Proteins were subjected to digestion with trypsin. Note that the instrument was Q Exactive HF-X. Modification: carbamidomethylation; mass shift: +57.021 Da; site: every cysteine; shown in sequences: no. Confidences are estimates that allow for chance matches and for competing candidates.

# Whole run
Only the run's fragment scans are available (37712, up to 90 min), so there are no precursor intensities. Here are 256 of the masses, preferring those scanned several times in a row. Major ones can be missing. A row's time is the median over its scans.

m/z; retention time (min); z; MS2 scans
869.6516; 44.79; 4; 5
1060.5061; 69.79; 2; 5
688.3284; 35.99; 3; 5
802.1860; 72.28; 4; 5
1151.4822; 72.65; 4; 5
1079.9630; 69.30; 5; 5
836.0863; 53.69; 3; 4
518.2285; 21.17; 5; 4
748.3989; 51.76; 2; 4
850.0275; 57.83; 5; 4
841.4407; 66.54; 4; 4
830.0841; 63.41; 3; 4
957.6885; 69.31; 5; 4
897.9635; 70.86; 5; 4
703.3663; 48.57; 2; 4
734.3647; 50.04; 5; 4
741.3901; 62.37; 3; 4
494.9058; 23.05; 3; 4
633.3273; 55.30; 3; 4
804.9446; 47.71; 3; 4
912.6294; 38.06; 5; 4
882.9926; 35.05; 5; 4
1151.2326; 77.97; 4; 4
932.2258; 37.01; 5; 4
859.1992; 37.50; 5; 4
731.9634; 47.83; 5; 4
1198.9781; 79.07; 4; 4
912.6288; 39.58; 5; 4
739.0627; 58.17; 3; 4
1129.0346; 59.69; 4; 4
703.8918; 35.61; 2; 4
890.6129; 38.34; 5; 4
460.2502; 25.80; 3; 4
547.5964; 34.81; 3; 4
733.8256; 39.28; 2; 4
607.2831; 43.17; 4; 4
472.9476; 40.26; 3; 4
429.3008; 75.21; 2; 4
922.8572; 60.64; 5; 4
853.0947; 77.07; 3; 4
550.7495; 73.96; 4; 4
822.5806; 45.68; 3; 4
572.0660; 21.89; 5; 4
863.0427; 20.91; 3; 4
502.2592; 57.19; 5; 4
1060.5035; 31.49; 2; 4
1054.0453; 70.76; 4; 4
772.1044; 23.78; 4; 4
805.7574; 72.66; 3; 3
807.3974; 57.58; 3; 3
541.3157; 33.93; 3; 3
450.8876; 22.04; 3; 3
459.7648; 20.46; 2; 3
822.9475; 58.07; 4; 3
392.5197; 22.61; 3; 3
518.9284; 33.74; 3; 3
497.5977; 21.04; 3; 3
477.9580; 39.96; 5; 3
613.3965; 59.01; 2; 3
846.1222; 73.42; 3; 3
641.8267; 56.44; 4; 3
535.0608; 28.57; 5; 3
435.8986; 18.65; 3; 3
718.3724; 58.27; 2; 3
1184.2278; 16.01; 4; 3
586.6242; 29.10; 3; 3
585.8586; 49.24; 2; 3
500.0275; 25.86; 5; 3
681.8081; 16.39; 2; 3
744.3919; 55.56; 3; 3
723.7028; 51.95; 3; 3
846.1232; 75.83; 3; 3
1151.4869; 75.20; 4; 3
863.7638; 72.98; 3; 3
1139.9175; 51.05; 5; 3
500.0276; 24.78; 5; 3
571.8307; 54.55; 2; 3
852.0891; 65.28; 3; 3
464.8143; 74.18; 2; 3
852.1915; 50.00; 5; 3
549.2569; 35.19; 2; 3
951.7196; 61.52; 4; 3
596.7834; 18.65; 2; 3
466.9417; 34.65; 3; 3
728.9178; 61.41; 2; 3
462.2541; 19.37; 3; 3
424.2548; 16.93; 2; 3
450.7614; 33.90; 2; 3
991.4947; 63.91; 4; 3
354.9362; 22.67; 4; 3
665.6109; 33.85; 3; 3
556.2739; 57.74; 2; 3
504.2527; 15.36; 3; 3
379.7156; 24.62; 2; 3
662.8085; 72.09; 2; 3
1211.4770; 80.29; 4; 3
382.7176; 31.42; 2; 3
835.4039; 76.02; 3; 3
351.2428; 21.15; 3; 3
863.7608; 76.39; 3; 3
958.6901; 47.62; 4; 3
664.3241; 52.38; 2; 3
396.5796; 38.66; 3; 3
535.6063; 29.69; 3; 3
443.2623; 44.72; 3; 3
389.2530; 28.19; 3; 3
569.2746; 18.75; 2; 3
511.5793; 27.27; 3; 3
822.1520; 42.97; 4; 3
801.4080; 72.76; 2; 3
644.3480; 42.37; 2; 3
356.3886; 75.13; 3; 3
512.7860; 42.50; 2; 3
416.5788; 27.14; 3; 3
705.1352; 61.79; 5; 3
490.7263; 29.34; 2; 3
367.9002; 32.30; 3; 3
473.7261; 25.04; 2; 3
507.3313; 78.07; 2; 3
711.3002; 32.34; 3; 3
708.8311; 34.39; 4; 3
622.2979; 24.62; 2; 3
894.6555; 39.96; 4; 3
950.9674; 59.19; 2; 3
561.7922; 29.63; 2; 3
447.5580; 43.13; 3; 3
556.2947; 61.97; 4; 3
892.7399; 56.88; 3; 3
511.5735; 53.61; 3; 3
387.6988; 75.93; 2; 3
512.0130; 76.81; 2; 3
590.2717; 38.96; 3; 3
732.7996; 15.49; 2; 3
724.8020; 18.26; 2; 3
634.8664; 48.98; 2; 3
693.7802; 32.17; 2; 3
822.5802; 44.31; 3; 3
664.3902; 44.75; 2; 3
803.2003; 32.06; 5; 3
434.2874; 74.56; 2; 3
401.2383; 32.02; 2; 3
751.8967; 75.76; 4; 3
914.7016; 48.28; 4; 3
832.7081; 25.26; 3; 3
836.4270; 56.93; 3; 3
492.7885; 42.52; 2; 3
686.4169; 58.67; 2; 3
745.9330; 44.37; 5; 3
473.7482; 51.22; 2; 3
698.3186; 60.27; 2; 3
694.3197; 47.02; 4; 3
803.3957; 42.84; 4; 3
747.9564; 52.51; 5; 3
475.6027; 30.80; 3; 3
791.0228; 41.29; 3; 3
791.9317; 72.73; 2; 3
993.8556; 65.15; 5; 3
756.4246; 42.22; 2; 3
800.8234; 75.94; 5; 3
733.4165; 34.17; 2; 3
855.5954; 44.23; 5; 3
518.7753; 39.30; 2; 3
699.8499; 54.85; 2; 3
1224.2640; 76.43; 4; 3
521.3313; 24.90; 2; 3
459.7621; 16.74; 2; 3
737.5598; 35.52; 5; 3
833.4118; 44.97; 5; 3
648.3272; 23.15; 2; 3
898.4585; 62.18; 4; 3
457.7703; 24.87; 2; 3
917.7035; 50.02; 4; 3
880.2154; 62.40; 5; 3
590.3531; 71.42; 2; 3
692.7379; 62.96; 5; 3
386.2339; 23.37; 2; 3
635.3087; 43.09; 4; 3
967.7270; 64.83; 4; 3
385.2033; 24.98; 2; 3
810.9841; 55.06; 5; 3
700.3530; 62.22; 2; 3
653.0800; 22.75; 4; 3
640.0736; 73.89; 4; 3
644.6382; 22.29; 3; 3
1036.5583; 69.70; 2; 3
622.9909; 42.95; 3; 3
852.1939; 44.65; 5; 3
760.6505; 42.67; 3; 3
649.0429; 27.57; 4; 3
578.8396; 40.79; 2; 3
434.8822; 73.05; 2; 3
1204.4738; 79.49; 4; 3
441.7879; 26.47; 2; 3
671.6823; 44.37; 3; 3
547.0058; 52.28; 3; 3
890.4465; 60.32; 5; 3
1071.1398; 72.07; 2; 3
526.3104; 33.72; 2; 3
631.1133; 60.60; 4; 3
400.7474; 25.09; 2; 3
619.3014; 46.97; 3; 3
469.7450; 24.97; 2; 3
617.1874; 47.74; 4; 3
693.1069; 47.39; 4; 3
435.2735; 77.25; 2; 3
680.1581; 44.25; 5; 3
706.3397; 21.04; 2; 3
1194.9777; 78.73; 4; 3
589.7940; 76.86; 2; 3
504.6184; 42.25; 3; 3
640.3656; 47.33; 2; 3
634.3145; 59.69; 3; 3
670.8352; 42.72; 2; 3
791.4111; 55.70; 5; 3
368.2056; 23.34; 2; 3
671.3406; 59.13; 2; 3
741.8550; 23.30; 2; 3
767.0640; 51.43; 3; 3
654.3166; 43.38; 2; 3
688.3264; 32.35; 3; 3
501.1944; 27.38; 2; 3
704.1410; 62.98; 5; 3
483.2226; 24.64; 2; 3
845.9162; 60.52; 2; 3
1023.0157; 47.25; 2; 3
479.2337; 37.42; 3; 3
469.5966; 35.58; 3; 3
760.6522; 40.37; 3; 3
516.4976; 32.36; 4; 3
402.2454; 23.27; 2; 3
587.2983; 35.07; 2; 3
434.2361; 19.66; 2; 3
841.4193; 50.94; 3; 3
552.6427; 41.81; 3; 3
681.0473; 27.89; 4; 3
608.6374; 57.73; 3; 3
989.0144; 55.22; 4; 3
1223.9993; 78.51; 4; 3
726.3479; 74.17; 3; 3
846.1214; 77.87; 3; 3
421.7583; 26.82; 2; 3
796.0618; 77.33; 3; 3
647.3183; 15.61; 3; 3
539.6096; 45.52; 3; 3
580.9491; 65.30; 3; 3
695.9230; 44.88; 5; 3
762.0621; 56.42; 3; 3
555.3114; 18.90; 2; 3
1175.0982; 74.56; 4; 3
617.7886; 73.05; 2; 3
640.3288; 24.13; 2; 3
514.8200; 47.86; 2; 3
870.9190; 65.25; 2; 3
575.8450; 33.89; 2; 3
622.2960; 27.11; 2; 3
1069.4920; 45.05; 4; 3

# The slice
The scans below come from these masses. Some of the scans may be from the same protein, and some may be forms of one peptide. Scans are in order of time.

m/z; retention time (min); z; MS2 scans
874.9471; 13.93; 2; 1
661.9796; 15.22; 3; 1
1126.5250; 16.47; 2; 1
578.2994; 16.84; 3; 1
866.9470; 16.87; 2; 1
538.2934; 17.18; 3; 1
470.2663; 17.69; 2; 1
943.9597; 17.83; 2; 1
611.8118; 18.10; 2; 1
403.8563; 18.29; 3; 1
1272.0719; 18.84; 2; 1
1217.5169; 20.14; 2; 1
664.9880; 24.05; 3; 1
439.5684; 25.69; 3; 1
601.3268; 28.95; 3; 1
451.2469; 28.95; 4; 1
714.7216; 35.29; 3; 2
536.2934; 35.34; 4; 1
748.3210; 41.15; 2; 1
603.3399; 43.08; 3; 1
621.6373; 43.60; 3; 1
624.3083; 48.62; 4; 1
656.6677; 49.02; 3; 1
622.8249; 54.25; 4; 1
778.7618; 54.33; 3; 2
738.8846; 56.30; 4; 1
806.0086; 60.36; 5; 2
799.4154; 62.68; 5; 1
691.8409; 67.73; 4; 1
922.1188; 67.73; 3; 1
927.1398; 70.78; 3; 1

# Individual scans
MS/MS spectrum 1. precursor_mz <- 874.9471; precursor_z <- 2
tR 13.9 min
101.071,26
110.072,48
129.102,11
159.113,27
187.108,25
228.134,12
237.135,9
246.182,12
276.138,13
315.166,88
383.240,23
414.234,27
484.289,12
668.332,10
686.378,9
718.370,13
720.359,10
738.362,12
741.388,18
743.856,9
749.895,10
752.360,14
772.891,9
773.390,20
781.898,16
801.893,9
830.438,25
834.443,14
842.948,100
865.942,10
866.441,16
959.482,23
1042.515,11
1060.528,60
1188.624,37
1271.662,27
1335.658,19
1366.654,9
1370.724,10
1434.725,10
Ions assigned: 842.95 = precursor-CH4SO++, 315.17 = b3, 1060.53 = y10, 110.07 = imm(H), 1188.62 = y11, 159.11 = a2, 414.23 = b4, 1271.66 = y12-CH4SO, 101.07 = imm(Q), 830.44 = y8, 187.11 = b2, 959.48 = y9, 383.24 = y3, 773.39 = b7-NH3, 1335.66 = y12, 866.44 = precursor-NH3++, 781.90 = y14++, 752.36 = b14++, 276.14 = internal M(ox)K, 484.29 = y4, 246.18 = y2, 228.13 = internal VQ, 1042.52 = y10-H2O, 129.10 = y1-H2O, 668.33 = y12++, 1370.72 = y13-CH4SO, 749.90 = y14-CH4SO++, 1434.73 = y13, 865.94 = precursor-H2O++, 801.89 = b15++, 772.89 = y14-H2O++, 686.38 = y6, 1366.65 = b13, 237.14 = internal HV
Sequence: SVQVM(ox)KTEGSTTTHVK
Confidence: 0.99

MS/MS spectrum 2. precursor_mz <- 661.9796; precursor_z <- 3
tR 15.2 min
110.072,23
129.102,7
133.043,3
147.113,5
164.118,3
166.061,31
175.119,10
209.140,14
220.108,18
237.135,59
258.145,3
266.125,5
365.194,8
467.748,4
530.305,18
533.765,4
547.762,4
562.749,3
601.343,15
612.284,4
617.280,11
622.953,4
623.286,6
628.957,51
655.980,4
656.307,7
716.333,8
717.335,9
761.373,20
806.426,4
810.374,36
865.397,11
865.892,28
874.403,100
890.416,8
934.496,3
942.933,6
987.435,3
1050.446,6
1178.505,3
Ions assigned: 874.40 = y15++, 237.14 = b2, 628.96 = y16+++, 810.37 = y14++, 865.89 = y15-NH3++, 110.07 = imm(H), 761.37 = y7, 530.31 = y5, 601.34 = y6, 209.14 = a2, 865.40 = y15-H2O++, 175.12 = y1, 890.42 = y8, 365.19 = b3, 656.31 = precursor-NH3+++, 1050.45 = y9, 942.93 = y16++, 266.13 = internal HQ, 612.28 = b10++, 547.76 = b9++, 467.75 = b8++, 655.98 = precursor-H2O+++, 806.43 = b7, 133.04 = imm(C(cam)), 1178.51 = y10
Sequence: VHQGRVEQCECAGGQIR
Confidence: 0.99

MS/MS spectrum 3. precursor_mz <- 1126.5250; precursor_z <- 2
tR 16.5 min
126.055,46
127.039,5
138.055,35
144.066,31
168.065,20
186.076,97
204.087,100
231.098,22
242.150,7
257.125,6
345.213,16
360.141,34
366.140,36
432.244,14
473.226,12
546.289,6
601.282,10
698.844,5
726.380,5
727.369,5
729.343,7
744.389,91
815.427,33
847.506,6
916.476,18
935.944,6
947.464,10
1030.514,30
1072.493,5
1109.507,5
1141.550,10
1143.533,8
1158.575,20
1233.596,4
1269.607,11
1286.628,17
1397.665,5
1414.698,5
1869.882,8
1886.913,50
Ions assigned: 204.09 = ox HexNAc, 186.08 = ox HexNAc-H2O, 744.39 = y7, 1886.91 = Y0, 366.14 = ox HexHexNAc, 138.06 = ox HexNAc fragment, 360.14 = b3, 815.43 = y8, 144.07 = ox HexNAc fragment, 1030.51 = y10, 231.10 = b2, 1158.58 = y11, 168.07 = ox HexNAc-2H2O, 916.48 = y9, 1286.63 = y12, 345.21 = y3, 432.24 = y4, 473.23 = b4, 1269.61 = y12-NH3, 601.28 = b5, 1141.55 = y11-NH3, 1143.53 = b10, 242.15 = internal LQ, 729.34 = b6, 546.29 = y5, 257.13 = internal QQ, 1072.49 = b9, 727.37 = y7-NH3, 1414.70 = y13, 726.38 = y7-H2O, 698.84 = y13-H2O++, 1397.67 = y13-NH3
Sequence: TEELQQQNTAPTNSPTK with O-linked sugar of composition HexNAc1Hex1 (+365.132 Da) (unlocalised)
Confidence: 0.90

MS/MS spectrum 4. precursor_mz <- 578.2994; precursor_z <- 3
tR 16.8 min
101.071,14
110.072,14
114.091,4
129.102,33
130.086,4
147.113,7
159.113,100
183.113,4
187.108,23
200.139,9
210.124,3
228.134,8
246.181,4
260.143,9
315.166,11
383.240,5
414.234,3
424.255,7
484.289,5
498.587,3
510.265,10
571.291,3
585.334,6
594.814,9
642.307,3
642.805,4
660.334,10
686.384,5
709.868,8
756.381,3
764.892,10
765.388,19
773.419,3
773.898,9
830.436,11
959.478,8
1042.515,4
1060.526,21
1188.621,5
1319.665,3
Compared with scan 1, this peptide measures about 16.00 Da lighter. Recurring here: scan 1's y2, y3, y4, y6, y8, y9, y10 and y11. Moved by the same mass, divided by the ion's charge: scan 1's y12 to 1319.67, y12++ to 660.33, y14++ to 773.90.
Ions assigned: 159.11 = a2, 129.10 = y1-H2O, 187.11 = b2, 1060.53 = y10, 765.39 = y14-NH3++, 101.07 = imm(Q), 110.07 = imm(H), 315.17 = b3, 830.44 = y8, 764.89 = y14-H2O++, 660.33 = y12++, 773.90 = y14++, 200.14 = internal VQ-CO, 594.81 = y11++, 260.14 = internal MK, 709.87 = y13++, 228.13 = internal VQ, 959.48 = y9, 147.11 = y1, 585.33 = y5, 686.38 = y6, 383.24 = y3, 1188.62 = y11, 484.29 = y4, 246.18 = y2, 1042.52 = y10-H2O, 130.09 = y1-NH3, 1319.67 = y12, 414.23 = b4, 773.42 = y7, 756.38 = y7-NH3
Sequence: SVQVMKTEGSTTTHVK
Confidence: 0.99

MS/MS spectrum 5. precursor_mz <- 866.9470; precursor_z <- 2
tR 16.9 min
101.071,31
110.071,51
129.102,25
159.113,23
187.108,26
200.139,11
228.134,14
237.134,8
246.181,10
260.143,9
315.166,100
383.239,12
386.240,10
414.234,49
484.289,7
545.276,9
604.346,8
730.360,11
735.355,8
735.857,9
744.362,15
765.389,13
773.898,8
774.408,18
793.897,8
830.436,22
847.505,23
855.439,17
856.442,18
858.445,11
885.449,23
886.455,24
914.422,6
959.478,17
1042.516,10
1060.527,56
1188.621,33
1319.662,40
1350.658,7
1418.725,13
Same neutral mass as scan 4, at another charge and at about the same time. Recurring here: scan 4's y3, y4, y8, y9, y10, y11, y12 and y14++.
Ions assigned: 315.17 = b3, 1060.53 = y10, 110.07 = imm(H), 414.23 = b4, 1319.66 = y12, 1188.62 = y11, 101.07 = imm(Q), 187.11 = b2, 129.10 = y1-H2O, 886.46 = b8-H2O 13C, 159.11 = a2, 885.45 = b8-H2O, 830.44 = y8, 959.48 = y9, 744.36 = b14++, 228.13 = internal VQ, 1418.73 = y13, 765.39 = y14-NH3++, 383.24 = y3, 200.14 = internal VQ-CO, 1042.52 = y10-H2O, 246.18 = y2, 386.24 = a4, 260.14 = internal MK, 735.86 = b14-H2O++ 13C, 545.28 = b5, 735.36 = b14-H2O++, 793.90 = b15++, 237.13 = internal HV, 773.90 = y14++, 484.29 = y4, 1350.66 = b13
Sequence: SVQVMKTEGSTTTHVK
Confidence: 0.99

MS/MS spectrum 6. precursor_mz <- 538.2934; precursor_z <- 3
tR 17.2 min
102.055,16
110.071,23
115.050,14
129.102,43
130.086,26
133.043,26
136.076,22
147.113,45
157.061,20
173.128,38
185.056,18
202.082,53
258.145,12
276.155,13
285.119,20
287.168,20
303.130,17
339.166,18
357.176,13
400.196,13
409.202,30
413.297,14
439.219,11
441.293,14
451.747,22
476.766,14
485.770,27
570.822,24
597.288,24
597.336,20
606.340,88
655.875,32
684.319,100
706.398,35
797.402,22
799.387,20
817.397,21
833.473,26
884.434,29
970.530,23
Ions assigned: 606.34 = y11++, 202.08 = b2, 147.11 = y1, 129.10 = y1-H2O, 706.40 = y13++, 655.88 = y12++, 485.77 = y8++, 130.09 = y1-NH3, 833.47 = y7, 570.82 = y10++, 970.53 = y8, 110.07 = imm(H), 597.34 = y11-H2O++, 285.12 = b3-H2O, 185.06 = b2-NH3, 303.13 = b3, 102.06 = imm(E), 476.77 = y8-H2O++, 258.15 = internal EK
Sequence: SNTVAGIHTEKNTLK
Confidence: 0.99

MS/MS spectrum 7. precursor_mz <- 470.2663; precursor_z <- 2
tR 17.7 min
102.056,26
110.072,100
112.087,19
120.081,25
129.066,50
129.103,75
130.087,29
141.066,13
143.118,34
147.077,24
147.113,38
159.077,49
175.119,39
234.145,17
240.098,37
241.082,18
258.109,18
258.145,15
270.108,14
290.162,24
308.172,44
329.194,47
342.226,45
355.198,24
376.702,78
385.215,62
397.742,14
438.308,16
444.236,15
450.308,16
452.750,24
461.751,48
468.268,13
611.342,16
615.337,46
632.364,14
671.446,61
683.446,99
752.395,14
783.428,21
Ions assigned: 110.07 = imm(H), 376.70 = y6-NH3++, 385.22 = y6++, 461.75 = precursor-NH3++, 329.19 = y3, 615.34 = y5-NH3, 308.17 = b3, 175.12 = y1, 143.12 = a2, 120.08 = imm(F), 290.16 = b3-H2O, 112.09 = imm(R-NH3), 611.34 = b5, 752.40 = y6-NH3, 632.36 = y5, 468.27 = y4-NH3
Sequence: GLHFRPGR
Confidence: 0.98

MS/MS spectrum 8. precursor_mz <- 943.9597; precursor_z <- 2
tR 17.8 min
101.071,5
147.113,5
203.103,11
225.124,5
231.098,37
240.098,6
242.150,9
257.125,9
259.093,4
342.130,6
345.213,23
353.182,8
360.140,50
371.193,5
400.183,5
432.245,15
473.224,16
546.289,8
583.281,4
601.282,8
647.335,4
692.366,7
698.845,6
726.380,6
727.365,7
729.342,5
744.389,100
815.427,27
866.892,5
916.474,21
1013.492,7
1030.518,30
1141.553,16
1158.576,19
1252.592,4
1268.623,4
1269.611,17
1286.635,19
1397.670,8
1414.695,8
Ions assigned: 744.39 = y7, 360.14 = b3, 231.10 = b2, 1030.52 = y10, 815.43 = y8, 345.21 = y3, 916.47 = y9, 1158.58 = y11, 1286.64 = y12, 1269.61 = y12-NH3, 1141.55 = y11-NH3, 473.22 = b4, 432.25 = y4, 203.10 = a2, 257.13 = internal QQ, 242.15 = internal LQ, 1397.67 = y13-NH3, 1414.70 = y13, 601.28 = b5, 353.18 = internal ELQ-H2O, 546.29 = y5, 1013.49 = y10-NH3, 727.37 = y7-NH3, 342.13 = b3-H2O, 698.85 = y13-H2O++, 726.38 = y7-H2O, 729.34 = b6, 400.18 = internal PTNS, 371.19 = internal ELQ, 101.07 = imm(Q), 147.11 = y1, 647.34 = y6, 1268.62 = y12-H2O, 259.09 = internal EE
Sequence: TEELQQQNTAPTNSPTK
Confidence: 0.99

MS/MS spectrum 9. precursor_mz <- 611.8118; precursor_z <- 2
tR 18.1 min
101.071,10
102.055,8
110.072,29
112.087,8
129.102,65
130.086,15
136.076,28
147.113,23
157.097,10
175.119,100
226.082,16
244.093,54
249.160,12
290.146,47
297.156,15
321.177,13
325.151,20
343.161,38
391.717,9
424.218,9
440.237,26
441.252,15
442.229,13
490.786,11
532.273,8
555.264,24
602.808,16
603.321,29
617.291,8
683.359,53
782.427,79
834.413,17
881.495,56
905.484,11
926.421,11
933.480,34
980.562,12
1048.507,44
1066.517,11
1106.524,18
Ions assigned: 175.12 = y1, 129.10 = a2, 290.15 = y2, 1048.51 = b9, 933.48 = b8, 136.08 = imm(Y), 1106.52 = y9-NH3, 834.41 = y6-NH3, 602.81 = precursor-H2O++, 905.48 = a8, 101.07 = imm(Q), 157.10 = b2, 112.09 = imm(R-NH3), 102.06 = imm(E), 532.27 = y4
Sequence: VGSQYRLEDR
Confidence: 0.90

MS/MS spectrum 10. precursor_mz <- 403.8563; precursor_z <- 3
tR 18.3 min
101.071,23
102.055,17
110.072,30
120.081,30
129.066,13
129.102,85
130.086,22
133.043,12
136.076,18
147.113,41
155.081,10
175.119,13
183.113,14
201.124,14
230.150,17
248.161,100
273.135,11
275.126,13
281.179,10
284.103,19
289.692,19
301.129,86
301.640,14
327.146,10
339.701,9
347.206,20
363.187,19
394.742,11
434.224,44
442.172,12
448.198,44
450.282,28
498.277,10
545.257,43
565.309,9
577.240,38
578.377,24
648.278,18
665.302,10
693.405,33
Ions assigned: 248.16 = y2, 301.13 = b2, 129.10 = y1-H2O, 434.22 = y4, 448.20 = b3, 545.26 = y5-NH3, 147.11 = y1, 577.24 = b4, 110.07 = imm(H), 120.08 = imm(F), 101.07 = imm(Q), 130.09 = y1-NH3, 363.19 = y3, 136.08 = imm(Y), 648.28 = b5, 102.06 = imm(E), 230.15 = y2-H2O, 273.14 = a2
Sequence: YHFEAQADTK
Confidence: 0.99

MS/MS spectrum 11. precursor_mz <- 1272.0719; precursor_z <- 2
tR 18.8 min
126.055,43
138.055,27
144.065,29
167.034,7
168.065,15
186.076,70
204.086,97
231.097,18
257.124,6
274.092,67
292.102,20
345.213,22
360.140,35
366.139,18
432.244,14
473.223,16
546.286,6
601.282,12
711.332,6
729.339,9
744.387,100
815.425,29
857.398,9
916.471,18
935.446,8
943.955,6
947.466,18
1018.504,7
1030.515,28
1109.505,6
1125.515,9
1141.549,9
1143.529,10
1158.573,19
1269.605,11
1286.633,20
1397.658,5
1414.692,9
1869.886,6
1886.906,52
Ions assigned: 744.39 = y7, 204.09 = ox HexNAc, 186.08 = ox HexNAc-H2O, 274.09 = ox NeuAc-H2O, 1886.91 = Y0, 360.14 = b3, 144.07 = ox HexNAc fragment, 815.43 = y8, 1030.52 = y10, 138.06 = ox HexNAc fragment, 345.21 = y3, 292.10 = ox NeuAc, 1286.63 = y12, 1158.57 = y11, 366.14 = ox HexHexNAc, 231.10 = b2, 916.47 = y9, 473.22 = b4, 168.07 = ox HexNAc-2H2O, 432.24 = y4, 601.28 = b5, 1269.61 = y12-NH3, 1143.53 = b10, 1414.69 = y13, 1141.55 = y11-NH3, 1125.52 = b10-H2O, 729.34 = b6, 857.40 = b7, 546.29 = y5, 943.96 = Y0++, 257.12 = internal QQ, 711.33 = b6-H2O, 1397.66 = y13-NH3
Sequence: TEELQQQNTAPTNSPTK, carrying O-linked sugar of composition HexNAc1Hex1NeuAc1 (+656.228 Da) at an undetermined site
Confidence: 0.90

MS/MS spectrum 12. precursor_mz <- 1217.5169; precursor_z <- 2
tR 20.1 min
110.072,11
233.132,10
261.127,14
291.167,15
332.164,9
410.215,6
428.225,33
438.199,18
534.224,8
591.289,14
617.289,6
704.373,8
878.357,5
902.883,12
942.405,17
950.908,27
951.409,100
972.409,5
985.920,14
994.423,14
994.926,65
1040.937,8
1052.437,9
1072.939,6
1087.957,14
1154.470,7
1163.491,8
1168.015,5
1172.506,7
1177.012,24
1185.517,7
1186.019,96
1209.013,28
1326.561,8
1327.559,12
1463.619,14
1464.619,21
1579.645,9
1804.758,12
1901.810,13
Ions assigned: 428.23 = y4, 1209.01 = precursor-NH3++, 950.91 = y17++, 1464.62 = y13 13C, 438.20 = internal PPQD, 291.17 = y3, 591.29 = y5, 985.92 = y18-NH3++, 994.42 = y18++, 1463.62 = y13, 261.13 = b2, 1327.56 = y12 13C, 110.07 = imm(H), 233.13 = a2, 332.16 = b3, 704.37 = y6, 1326.56 = y12, 534.22 = b5, 1185.52 = precursor-CH4SO++, 410.22 = y4-H2O
Sequence: M(ox)LADSPPQDHSCCSGALYHGSK
Confidence: 0.90

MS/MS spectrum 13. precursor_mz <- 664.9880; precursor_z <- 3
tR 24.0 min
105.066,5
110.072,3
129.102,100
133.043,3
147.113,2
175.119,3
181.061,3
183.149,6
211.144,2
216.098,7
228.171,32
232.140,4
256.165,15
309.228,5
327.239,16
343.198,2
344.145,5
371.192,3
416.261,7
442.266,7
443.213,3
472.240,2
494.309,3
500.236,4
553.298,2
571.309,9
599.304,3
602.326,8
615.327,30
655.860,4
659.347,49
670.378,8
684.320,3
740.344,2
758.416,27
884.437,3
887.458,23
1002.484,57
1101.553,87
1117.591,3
Ions assigned: 129.10 = y1-H2O, 216.10 = b2, 1117.59 = y9, 110.07 = imm(H), 133.04 = imm(C(cam)), 494.31 = y4, 740.34 = y12++, 147.11 = y1
Sequence: SQANLDSCPFHNQPHLK
Confidence: 0.90
Likely co-fragmented peptide: VKVDEVGGEALGR, 2+, precursor 664.86. Ions: 175.12 = y1, 228.17 = b2, 232.14 = y2, 327.24 = b3, 416.26 = y4, 442.27 = b4, 571.31 = b5, 602.33 = y6, 659.35 = y7, 670.38 = b6, 758.42 = y8, 887.46 = y9, 1002.48 = y10, 1101.55 = y11

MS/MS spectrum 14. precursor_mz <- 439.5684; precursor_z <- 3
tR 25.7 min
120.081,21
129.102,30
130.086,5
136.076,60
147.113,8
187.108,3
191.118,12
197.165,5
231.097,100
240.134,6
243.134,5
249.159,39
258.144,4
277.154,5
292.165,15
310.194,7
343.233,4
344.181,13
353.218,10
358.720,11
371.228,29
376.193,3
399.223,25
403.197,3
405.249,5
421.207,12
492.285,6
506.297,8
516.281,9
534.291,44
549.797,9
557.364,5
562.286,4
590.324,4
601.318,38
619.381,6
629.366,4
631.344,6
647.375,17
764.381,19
Ions assigned: 129.10 = y1-H2O, 120.08 = imm(F), 191.12 = a2, 549.80 = y10++, 147.11 = y1, 492.29 = y9++, 130.09 = y1-NH3
Sequence: AFDVGRPQEGLK
Confidence: 0.90

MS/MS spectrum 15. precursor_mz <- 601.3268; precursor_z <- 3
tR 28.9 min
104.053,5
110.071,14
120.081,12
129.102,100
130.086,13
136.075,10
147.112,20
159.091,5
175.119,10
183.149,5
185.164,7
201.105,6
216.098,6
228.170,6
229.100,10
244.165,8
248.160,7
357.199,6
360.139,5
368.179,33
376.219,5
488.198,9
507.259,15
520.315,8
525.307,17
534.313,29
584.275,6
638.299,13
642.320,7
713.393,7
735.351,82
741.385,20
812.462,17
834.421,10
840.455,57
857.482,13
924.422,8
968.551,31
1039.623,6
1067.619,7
Ions assigned: 129.10 = y1-H2O, 735.35 = y6, 840.46 = b7, 368.18 = y6++, 968.55 = b8, 534.31 = b9++, 147.11 = y1, 741.39 = b6, 525.31 = b9-H2O++, 812.46 = a7, 507.26 = y4, 130.09 = y1-NH3, 638.30 = y5, 834.42 = y7, 229.10 = internal PM, 488.20 = internal PMMQ, 1067.62 = b9, 248.16 = y2, 713.39 = a6, 642.32 = b5, 201.11 = internal PM-CO, 1039.62 = a9, 228.17 = internal VK, 376.22 = y3, 104.05 = imm(M), 360.14 = internal PMM
Sequence: LNEREVVKVPMMQTK
Confidence: 0.99

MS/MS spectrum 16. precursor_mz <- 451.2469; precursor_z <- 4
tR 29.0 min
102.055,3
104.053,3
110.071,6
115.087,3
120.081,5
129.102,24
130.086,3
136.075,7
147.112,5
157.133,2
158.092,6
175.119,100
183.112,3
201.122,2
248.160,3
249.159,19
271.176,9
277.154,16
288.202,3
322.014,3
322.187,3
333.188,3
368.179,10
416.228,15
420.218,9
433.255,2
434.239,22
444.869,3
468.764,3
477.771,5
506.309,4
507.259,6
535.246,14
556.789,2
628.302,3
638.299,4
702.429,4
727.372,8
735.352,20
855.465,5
The same neutral mass as scan 15, at another charge and at about the same time. Shared peaks include that scan's y1, y2, y4, y5, y6 and y6++.
Ions assigned: 129.10 = y1-H2O, 735.35 = y6, 368.18 = y6++, 507.26 = y4, 147.11 = y1, 638.30 = y5, 130.09 = y1-NH3, 248.16 = y2, 102.06 = imm(E), 104.05 = imm(M)
Sequence: LNEREVVKVPMMQTK
Confidence: 0.90
Likely co-fragmented peptide: IAIHALTVDSGTR, 3+, precursor 451.92. Ions: 175.12 = y1, 333.19 = y3, 420.22 = y4, 506.31 = b5, 535.25 = y5

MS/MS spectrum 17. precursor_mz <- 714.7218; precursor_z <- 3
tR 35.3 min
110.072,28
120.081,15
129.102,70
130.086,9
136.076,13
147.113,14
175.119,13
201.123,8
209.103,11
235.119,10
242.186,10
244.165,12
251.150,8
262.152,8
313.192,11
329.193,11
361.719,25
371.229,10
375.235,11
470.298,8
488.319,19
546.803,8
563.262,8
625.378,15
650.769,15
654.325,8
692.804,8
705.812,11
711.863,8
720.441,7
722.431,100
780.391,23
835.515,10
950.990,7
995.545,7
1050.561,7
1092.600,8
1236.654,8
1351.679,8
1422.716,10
Ions assigned: 722.43 = y6, 110.07 = imm(H), 361.72 = y6++, 780.39 = y14++, 488.32 = y4, 625.38 = y5, 175.12 = y1, 209.10 = internal HA, 375.24 = y3, 313.19 = y5++, 371.23 = b3, 235.12 = internal PH, 242.19 = b2, 1422.72 = y13, 835.52 = y7, 251.15 = internal LH, 201.12 = internal LS, 1351.68 = y12, 1092.60 = y9, 1236.65 = y11, 711.86 = y13++, 262.15 = y2, 546.80 = y9++, 654.33 = b12++, 470.30 = b4, 950.99 = y17++, 720.44 = b6, 1050.56 = b10, 995.55 = y8
Sequence: LKEVLHADSGPCLPHLLSR
Confidence: 0.98

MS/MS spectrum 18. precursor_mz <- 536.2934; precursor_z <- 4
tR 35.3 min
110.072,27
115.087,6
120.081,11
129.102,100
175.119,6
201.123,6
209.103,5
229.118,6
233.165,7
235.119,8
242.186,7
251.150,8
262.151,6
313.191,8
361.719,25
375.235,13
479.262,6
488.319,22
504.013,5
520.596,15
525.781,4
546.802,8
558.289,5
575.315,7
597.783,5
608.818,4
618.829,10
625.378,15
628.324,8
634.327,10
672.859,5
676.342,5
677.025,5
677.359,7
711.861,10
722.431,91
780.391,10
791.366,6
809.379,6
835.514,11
The same neutral mass as scan 17, at another charge and at about the same time. Shared peaks include scan 17's y5, y5++, y6, y6++, y7, y9++, y13++ and y14++.
Ions assigned: 722.43 = y6, 110.07 = imm(H), 361.72 = y6++, 488.32 = y4, 520.60 = y14+++, 625.38 = y5, 375.24 = y3, 835.51 = y7, 711.86 = y13++, 780.39 = y14++, 618.83 = y11++, 634.33 = y17+++, 313.19 = y5++, 235.12 = internal PH, 251.15 = internal LH, 546.80 = y9++, 575.32 = y10++, 677.36 = y18+++ 13C, 242.19 = b2, 229.12 = internal EV, 201.12 = internal LS, 175.12 = y1, 262.15 = y2, 479.26 = internal EVLH, 558.29 = y15+++, 676.34 = y12++, 209.10 = internal HA, 677.03 = y18+++, 525.78 = b10++
Sequence: LKEVLHADSGPCLPHLLSR
Confidence: 0.99

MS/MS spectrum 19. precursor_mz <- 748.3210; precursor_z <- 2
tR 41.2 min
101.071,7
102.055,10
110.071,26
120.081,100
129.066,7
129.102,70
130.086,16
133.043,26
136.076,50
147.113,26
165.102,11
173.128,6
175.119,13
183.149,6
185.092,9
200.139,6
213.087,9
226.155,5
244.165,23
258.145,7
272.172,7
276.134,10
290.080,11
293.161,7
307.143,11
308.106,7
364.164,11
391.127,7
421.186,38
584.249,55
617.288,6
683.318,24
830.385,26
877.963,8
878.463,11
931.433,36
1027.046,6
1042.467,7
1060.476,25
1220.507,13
Ions assigned: 120.08 = imm(F), 129.10 = y1-H2O, 584.25 = y5, 136.08 = imm(Y), 421.19 = y4, 931.43 = y8, 133.04 = imm(C(cam)), 147.11 = y1, 830.39 = y7, 1060.48 = y9, 683.32 = y6, 130.09 = y1-NH3, 1220.51 = y10, 290.08 = internal CE, 364.16 = y3, 307.14 = y2, 276.13 = b3, 102.06 = imm(E), 101.07 = a2, 308.11 = internal FC, 1042.47 = y9-H2O, 129.07 = b2, 391.13 = internal CET
Sequence: AGFCETFVYGGCK
Confidence: 0.99

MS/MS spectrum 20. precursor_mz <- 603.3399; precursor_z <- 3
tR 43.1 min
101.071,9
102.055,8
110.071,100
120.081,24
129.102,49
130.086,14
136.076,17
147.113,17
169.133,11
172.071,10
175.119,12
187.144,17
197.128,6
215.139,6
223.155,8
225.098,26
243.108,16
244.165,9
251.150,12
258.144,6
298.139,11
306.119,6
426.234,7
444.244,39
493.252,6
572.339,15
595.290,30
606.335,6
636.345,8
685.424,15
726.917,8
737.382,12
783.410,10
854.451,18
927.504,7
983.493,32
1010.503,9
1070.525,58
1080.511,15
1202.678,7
Ions assigned: 110.07 = imm(H), 129.10 = y1-H2O, 444.24 = y4, 225.10 = b3-H2O, 120.08 = imm(F), 147.11 = y1, 243.11 = b3, 685.42 = y6, 572.34 = y5, 130.09 = y1-NH3, 251.15 = internal IH, 298.14 = internal PAE, 172.07 = b2, 1010.50 = b9, 101.07 = imm(Q), 102.06 = imm(E), 223.16 = internal IH-CO, 726.92 = y12++, 426.23 = y4-H2O, 1202.68 = y10, 606.34 = b6, 493.25 = b5, 258.14 = y2-H2O
Sequence: NGAIHIFQEIIKPAEK
Confidence: 0.99

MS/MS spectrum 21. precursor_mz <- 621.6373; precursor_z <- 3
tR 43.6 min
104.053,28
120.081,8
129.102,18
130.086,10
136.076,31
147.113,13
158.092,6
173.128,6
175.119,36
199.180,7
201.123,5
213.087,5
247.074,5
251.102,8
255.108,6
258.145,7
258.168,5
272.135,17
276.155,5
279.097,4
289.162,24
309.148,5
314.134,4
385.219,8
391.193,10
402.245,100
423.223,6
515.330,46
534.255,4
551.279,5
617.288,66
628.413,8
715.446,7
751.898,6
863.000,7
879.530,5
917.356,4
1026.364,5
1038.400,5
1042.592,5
Ions assigned: 136.08 = imm(Y), 104.05 = imm(M), 129.10 = y1-H2O, 147.11 = y1, 130.09 = y1-NH3, 120.08 = imm(F), 751.90 = y12++, 879.53 = y7, 247.07 = b2, 1042.59 = y8
Sequence: MDNPDTFYSLKYQIK
Confidence: 0.90

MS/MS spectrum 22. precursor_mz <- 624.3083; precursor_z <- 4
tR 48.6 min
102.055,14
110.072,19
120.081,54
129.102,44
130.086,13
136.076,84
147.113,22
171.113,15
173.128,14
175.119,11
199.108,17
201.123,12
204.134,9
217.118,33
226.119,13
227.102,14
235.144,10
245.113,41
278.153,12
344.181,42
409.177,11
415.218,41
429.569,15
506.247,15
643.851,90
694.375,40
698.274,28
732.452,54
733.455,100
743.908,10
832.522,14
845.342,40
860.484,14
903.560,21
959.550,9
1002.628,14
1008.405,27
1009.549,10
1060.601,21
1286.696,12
Ions assigned: 643.85 = y11++, 136.08 = imm(Y), 120.08 = imm(F), 129.10 = y1-H2O, 245.11 = y4-NH3++, 694.38 = y12++, 845.34 = b7, 698.27 = b6, 1008.41 = b8, 147.11 = y1, 1060.60 = y9, 110.07 = imm(H), 199.11 = internal TP, 506.25 = y4, 171.11 = internal TP-CO, 429.57 = y11+++, 173.13 = internal VT-CO, 860.48 = y7, 102.06 = imm(E), 227.10 = internal PE, 130.09 = y1-NH3, 201.12 = internal VT, 1286.70 = y11, 278.15 = y2, 743.91 = y13++, 959.55 = y8
Sequence: STHEQDFYVTPETVVRVPMMK
Confidence: 0.99

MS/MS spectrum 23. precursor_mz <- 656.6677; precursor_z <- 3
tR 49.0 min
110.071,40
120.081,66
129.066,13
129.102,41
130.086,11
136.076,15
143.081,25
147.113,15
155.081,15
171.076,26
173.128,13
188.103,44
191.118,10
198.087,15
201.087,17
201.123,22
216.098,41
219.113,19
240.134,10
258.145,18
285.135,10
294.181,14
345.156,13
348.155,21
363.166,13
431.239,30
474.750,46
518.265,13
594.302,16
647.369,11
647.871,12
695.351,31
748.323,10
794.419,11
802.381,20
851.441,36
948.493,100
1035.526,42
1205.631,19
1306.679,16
Ions assigned: 948.49 = y8, 120.08 = imm(F), 474.75 = y8++, 188.10 = a2, 1035.53 = y9, 216.10 = b2, 129.10 = y1-H2O, 110.07 = imm(H), 851.44 = y7, 695.35 = y5, 431.24 = y3, 201.12 = internal VT, 348.16 = internal FAE, 1205.63 = y11, 219.11 = internal FA, 258.15 = internal VTG, 201.09 = internal AE, 1306.68 = y12, 594.30 = y4, 136.08 = imm(Y), 155.08 = internal PG, 147.11 = y1, 198.09 = b2-H2O, 294.18 = y2, 345.16 = b3-H2O, 173.13 = internal VT-CO, 363.17 = b3, 518.27 = y9++, 794.42 = y6, 130.09 = y1-NH3, 285.14 = internal HF, 240.13 = internal VTG-H2O, 191.12 = internal FA-CO
Sequence: NTFAEVTGLSPGVTYHFK
Confidence: 0.99

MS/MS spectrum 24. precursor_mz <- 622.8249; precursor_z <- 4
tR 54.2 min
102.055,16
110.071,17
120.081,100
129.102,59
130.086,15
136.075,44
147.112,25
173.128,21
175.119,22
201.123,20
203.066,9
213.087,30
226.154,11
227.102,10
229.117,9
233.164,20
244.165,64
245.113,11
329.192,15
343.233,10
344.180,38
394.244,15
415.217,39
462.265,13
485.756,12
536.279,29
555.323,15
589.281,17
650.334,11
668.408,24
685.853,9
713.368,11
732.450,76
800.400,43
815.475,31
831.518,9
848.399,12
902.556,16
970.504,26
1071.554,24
Ions assigned: 120.08 = imm(F), 800.40 = y7, 815.48 = b7, 536.28 = y10++, 970.50 = y9, 1071.55 = y10, 668.41 = b6, 175.12 = y1, 110.07 = imm(H), 555.32 = b5, 462.27 = y4, 485.76 = y9++, 650.33 = y12++, 713.37 = y6, 685.85 = y13++
Sequence: LGIRDIFTSDADLTGISNHSSIR
Confidence: 0.99

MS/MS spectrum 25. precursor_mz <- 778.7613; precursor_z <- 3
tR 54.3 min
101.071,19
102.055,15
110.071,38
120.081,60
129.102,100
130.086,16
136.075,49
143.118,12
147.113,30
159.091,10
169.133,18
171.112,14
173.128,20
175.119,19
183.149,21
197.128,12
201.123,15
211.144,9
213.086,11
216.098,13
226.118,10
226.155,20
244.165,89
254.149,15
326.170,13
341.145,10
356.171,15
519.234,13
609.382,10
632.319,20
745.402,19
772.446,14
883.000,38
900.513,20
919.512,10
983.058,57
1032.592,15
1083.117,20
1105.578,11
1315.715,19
Ions assigned: 120.08 = imm(F), 136.08 = imm(Y), 110.07 = imm(H), 1315.72 = y11, 175.12 = y1, 772.45 = y6, 326.17 = internal PLD, 1105.58 = y9, 341.15 = b3-NH3, 226.12 = b2-NH3, 609.38 = y5, 919.51 = y7
Sequence: NKDKHSIPVPLDAFYALIHR
Confidence: 0.90
Likely co-fragmented peptide: FAHYIITSQVVNSADTAKEVSFNVEIPK, 4+, precursor 777.66. Ions: 147.11 = y1, 244.17 = y2, 356.17 = b3, 519.23 = b4, 632.32 = b5, 745.40 = b6

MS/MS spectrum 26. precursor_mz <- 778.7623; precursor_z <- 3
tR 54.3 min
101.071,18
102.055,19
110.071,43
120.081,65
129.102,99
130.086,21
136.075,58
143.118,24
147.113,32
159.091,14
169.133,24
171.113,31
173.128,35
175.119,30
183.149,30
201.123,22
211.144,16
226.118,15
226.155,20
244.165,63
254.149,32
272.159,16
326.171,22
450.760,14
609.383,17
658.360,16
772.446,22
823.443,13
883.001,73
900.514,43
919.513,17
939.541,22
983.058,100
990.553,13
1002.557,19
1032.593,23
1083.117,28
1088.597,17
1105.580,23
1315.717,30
Same precursor as scan 25 and at about the same time. The peaks in common include that scan's y1, y5, y6, y7, y9 and y11.
Ions assigned: 120.08 = imm(F), 136.08 = imm(Y), 110.07 = imm(H), 175.12 = y1, 1315.72 = y11, 1105.58 = y9, 326.17 = internal PLD, 772.45 = y6, 919.51 = y7, 609.38 = y5, 658.36 = y11++, 226.12 = b2-NH3, 990.55 = y8, 823.44 = b7
Sequence: NKDKHSIPVPLDAFYALIHR
Confidence: 0.90

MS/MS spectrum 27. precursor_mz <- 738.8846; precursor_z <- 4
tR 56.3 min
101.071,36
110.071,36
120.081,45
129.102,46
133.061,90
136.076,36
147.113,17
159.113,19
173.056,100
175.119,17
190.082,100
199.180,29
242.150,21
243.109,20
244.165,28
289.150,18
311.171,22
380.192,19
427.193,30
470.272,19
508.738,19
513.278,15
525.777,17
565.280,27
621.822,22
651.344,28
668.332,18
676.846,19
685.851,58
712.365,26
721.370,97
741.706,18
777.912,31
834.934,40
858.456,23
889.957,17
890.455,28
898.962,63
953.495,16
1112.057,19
Ions assigned: 190.08 = y2, 173.06 = y2-NH3, 721.37 = b12++, 133.06 = y1, 898.96 = b15++, 685.85 = b11++, 120.08 = imm(F), 834.93 = b14++, 110.07 = imm(H), 101.07 = imm(Q), 777.91 = b13++, 427.19 = internal NQPS, 890.46 = b15-NH3++, 565.28 = b9++, 712.37 = b12-H2O++, 621.82 = b10++, 242.15 = internal LQ, 243.11 = internal NQ, 1112.06 = b19++, 380.19 = b3, 508.74 = b8++, 676.85 = b11-H2O++, 741.71 = b19+++, 289.15 = y3, 668.33 = internal PSNQLQ, 889.96 = b15-H2O++
Sequence: EIHHSFQHLLQALNQPSNQLQLSVGN
Confidence: 0.99

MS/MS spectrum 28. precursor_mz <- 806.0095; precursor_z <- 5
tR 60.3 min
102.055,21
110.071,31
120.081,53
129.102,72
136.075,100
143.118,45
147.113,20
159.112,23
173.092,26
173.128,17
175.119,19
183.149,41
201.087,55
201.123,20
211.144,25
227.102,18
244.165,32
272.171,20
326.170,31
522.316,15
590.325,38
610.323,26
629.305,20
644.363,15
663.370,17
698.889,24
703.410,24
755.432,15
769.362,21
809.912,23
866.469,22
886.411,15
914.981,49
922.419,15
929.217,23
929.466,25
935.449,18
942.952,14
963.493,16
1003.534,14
Ions assigned: 136.08 = imm(Y), 201.09 = b2, 914.98 = y17++, 183.15 = internal LP-CO, 590.33 = y6, 110.07 = imm(H), 326.17 = internal PLD, 173.09 = a2, 610.32 = y17+++, 211.14 = internal LP, 703.41 = y7, 809.91 = y15++, 866.47 = y8, 102.06 = a1, 201.12 = internal IS, 175.12 = y1, 173.13 = internal IS-CO, 644.36 = y12++, 1003.53 = y9
Sequence: EALPSWLHWDPQSHTLEGLPLDTDKGVHYISVSAAR
Confidence: 0.90

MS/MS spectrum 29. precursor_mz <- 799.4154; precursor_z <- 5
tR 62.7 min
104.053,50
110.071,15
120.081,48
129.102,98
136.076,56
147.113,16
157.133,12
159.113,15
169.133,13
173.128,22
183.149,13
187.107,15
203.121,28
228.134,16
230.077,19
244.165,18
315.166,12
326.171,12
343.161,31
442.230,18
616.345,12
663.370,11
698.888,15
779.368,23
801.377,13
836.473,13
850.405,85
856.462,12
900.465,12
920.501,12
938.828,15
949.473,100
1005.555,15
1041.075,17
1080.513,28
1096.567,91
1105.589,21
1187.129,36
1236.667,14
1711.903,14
Ions assigned: 949.47 = b10, 129.10 = y1-H2O, 1096.57 = y10, 850.41 = b9, 136.08 = imm(Y), 104.05 = imm(M), 120.08 = imm(F), 1187.13 = y21++, 343.16 = internal DGGL, 1080.51 = b11, 779.37 = b8, 1105.59 = y20++, 230.08 = internal DGG, 1041.08 = y19++, 147.11 = y1, 228.13 = internal NL, 1005.56 = y18++, 110.07 = imm(H), 938.83 = y26+++, 1711.90 = y15, 1236.67 = y22++, 801.38 = y7, 157.13 = a2, 616.35 = internal PYNLK, 920.50 = y16++, 856.46 = y15++
Sequence: AIAAHEADAVMVDGGLVYEAGLKPYNLKPVVAEFYGSK
Confidence: 0.90

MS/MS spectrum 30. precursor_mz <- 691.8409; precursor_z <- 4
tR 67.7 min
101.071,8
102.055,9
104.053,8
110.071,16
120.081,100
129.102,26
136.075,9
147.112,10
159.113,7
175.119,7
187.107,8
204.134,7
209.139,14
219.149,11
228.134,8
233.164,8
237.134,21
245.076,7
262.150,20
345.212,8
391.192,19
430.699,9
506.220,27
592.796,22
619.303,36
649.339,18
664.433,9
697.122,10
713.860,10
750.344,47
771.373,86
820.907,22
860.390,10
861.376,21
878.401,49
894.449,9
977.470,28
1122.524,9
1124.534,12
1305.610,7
Ions assigned: 120.08 = imm(F), 771.37 = b13++, 878.40 = y7, 750.34 = y6, 619.30 = y5, 977.47 = y8, 506.22 = y4, 592.80 = b10++, 820.91 = b14++, 861.38 = y7-NH3, 237.13 = b2, 262.15 = y2, 391.19 = y3, 649.34 = b11++, 110.07 = imm(H), 209.14 = a2, 1124.53 = y9, 713.86 = b12++, 860.39 = y7-H2O, 430.70 = y7-H2O++, 894.45 = b15++, 102.06 = imm(E), 104.05 = imm(M), 101.07 = imm(Q), 228.13 = internal NL, 175.12 = y1, 245.08 = internal ED
Sequence: HVFKLQGMENLEDVFVQMLDESR
Confidence: 0.99

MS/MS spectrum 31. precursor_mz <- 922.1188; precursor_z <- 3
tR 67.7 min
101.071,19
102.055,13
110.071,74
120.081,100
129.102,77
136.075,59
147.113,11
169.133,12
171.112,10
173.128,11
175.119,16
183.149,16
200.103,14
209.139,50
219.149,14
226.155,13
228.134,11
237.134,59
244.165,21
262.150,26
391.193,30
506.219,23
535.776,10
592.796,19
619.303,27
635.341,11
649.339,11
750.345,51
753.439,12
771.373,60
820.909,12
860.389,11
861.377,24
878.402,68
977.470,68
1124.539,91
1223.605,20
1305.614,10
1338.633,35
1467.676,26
Same neutral mass as scan 30, at another charge and at about the same time. Shared peaks include that scan's y2, y3, y4, y5, y6, y7, y8 and y9.
Ions assigned: 120.08 = imm(F), 1124.54 = y9, 110.07 = imm(H), 977.47 = y8, 878.40 = y7, 771.37 = b13++, 237.13 = b2, 750.35 = y6, 209.14 = a2, 1338.63 = y11, 391.19 = y3, 619.30 = y5, 262.15 = y2, 1467.68 = y12, 861.38 = y7-NH3, 506.22 = y4, 1223.61 = y10, 101.07 = imm(Q), 592.80 = b10++, 175.12 = y1, 102.06 = imm(E), 753.44 = b6, 820.91 = b14++, 228.13 = internal NL, 649.34 = b11++, 860.39 = y7-H2O, 535.78 = b9++
Sequence: HVFKLQGMENLEDVFVQMLDESR
Confidence: 0.99

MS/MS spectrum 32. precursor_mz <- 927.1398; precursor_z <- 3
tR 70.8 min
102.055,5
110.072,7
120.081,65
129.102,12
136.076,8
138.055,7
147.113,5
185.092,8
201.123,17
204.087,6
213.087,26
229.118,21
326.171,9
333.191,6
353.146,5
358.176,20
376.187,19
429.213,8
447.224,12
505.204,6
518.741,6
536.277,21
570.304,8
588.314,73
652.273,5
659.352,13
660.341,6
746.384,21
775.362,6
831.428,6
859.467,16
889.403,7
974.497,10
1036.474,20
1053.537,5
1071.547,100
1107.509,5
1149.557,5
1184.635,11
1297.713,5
Ions assigned: 1071.55 = y10, 588.31 = y5, 120.08 = imm(F), 213.09 = internal PD, 229.12 = b2, 536.28 = y10++, 746.38 = y7, 358.18 = b3-H2O, 376.19 = b3, 201.12 = a2, 859.47 = y8, 659.35 = y6, 129.10 = y1-H2O, 447.22 = b4, 1184.64 = y11, 974.50 = y9, 326.17 = internal IPD, 185.09 = internal PS, 570.30 = y5-H2O, 429.21 = b4-H2O, 333.19 = y2, 505.20 = internal FQDN, 831.43 = b8, 1053.54 = y10-H2O, 102.06 = a1, 1297.71 = y12, 147.11 = y1
Sequence: EVFAPSSIFQDNFLIPDISAPGTWK
Confidence: 0.99

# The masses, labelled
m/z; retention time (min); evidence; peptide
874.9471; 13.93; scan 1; SVQVM(ox)KTEGSTTTHVK
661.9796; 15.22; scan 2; VHQGRVEQCECAGGQIR
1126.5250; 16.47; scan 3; TEELQQQNTAPTNSPTK plus O-linked sugar of composition HexNAc1Hex1 (+365.132 Da), site not determined
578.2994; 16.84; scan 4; SVQVMKTEGSTTTHVK
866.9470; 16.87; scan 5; SVQVMKTEGSTTTHVK
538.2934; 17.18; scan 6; SNTVAGIHTEKNTLK
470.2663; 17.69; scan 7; GLHFRPGR
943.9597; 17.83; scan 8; TEELQQQNTAPTNSPTK
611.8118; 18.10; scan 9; VGSQYRLEDR
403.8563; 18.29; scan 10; YHFEAQADTK
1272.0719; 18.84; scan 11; TEELQQQNTAPTNSPTK with O-linked sugar of composition HexNAc1Hex1NeuAc1 (+656.228 Da) (unlocalised)
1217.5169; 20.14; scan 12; M(ox)LADSPPQDHSCCSGALYHGSK
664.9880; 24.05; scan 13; SQANLDSCPFHNQPHLK
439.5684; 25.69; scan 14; AFDVGRPQEGLK
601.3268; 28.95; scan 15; LNEREVVKVPMMQTK
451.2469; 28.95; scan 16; LNEREVVKVPMMQTK
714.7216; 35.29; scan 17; LKEVLHADSGPCLPHLLSR
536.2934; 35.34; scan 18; LKEVLHADSGPCLPHLLSR
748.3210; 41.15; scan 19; AGFCETFVYGGCK
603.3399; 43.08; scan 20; NGAIHIFQEIIKPAEK
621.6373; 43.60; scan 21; MDNPDTFYSLKYQIK
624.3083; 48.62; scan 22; STHEQDFYVTPETVVRVPMMK
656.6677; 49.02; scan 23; NTFAEVTGLSPGVTYHFK
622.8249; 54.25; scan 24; LGIRDIFTSDADLTGISNHSSIR
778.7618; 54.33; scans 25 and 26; NKDKHSIPVPLDAFYALIHR
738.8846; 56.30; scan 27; EIHHSFQHLLQALNQPSNQLQLSVGN
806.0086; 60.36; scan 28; EALPSWLHWDPQSHTLEGLPLDTDKGVHYISVSAAR
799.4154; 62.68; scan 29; AIAAHEADAVMVDGGLVYEAGLKPYNLKPVVAEFYGSK
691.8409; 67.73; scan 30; HVFKLQGMENLEDVFVQMLDESR
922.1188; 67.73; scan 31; HVFKLQGMENLEDVFVQMLDESR
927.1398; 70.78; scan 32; EVFAPSSIFQDNFLIPDISAPGTWK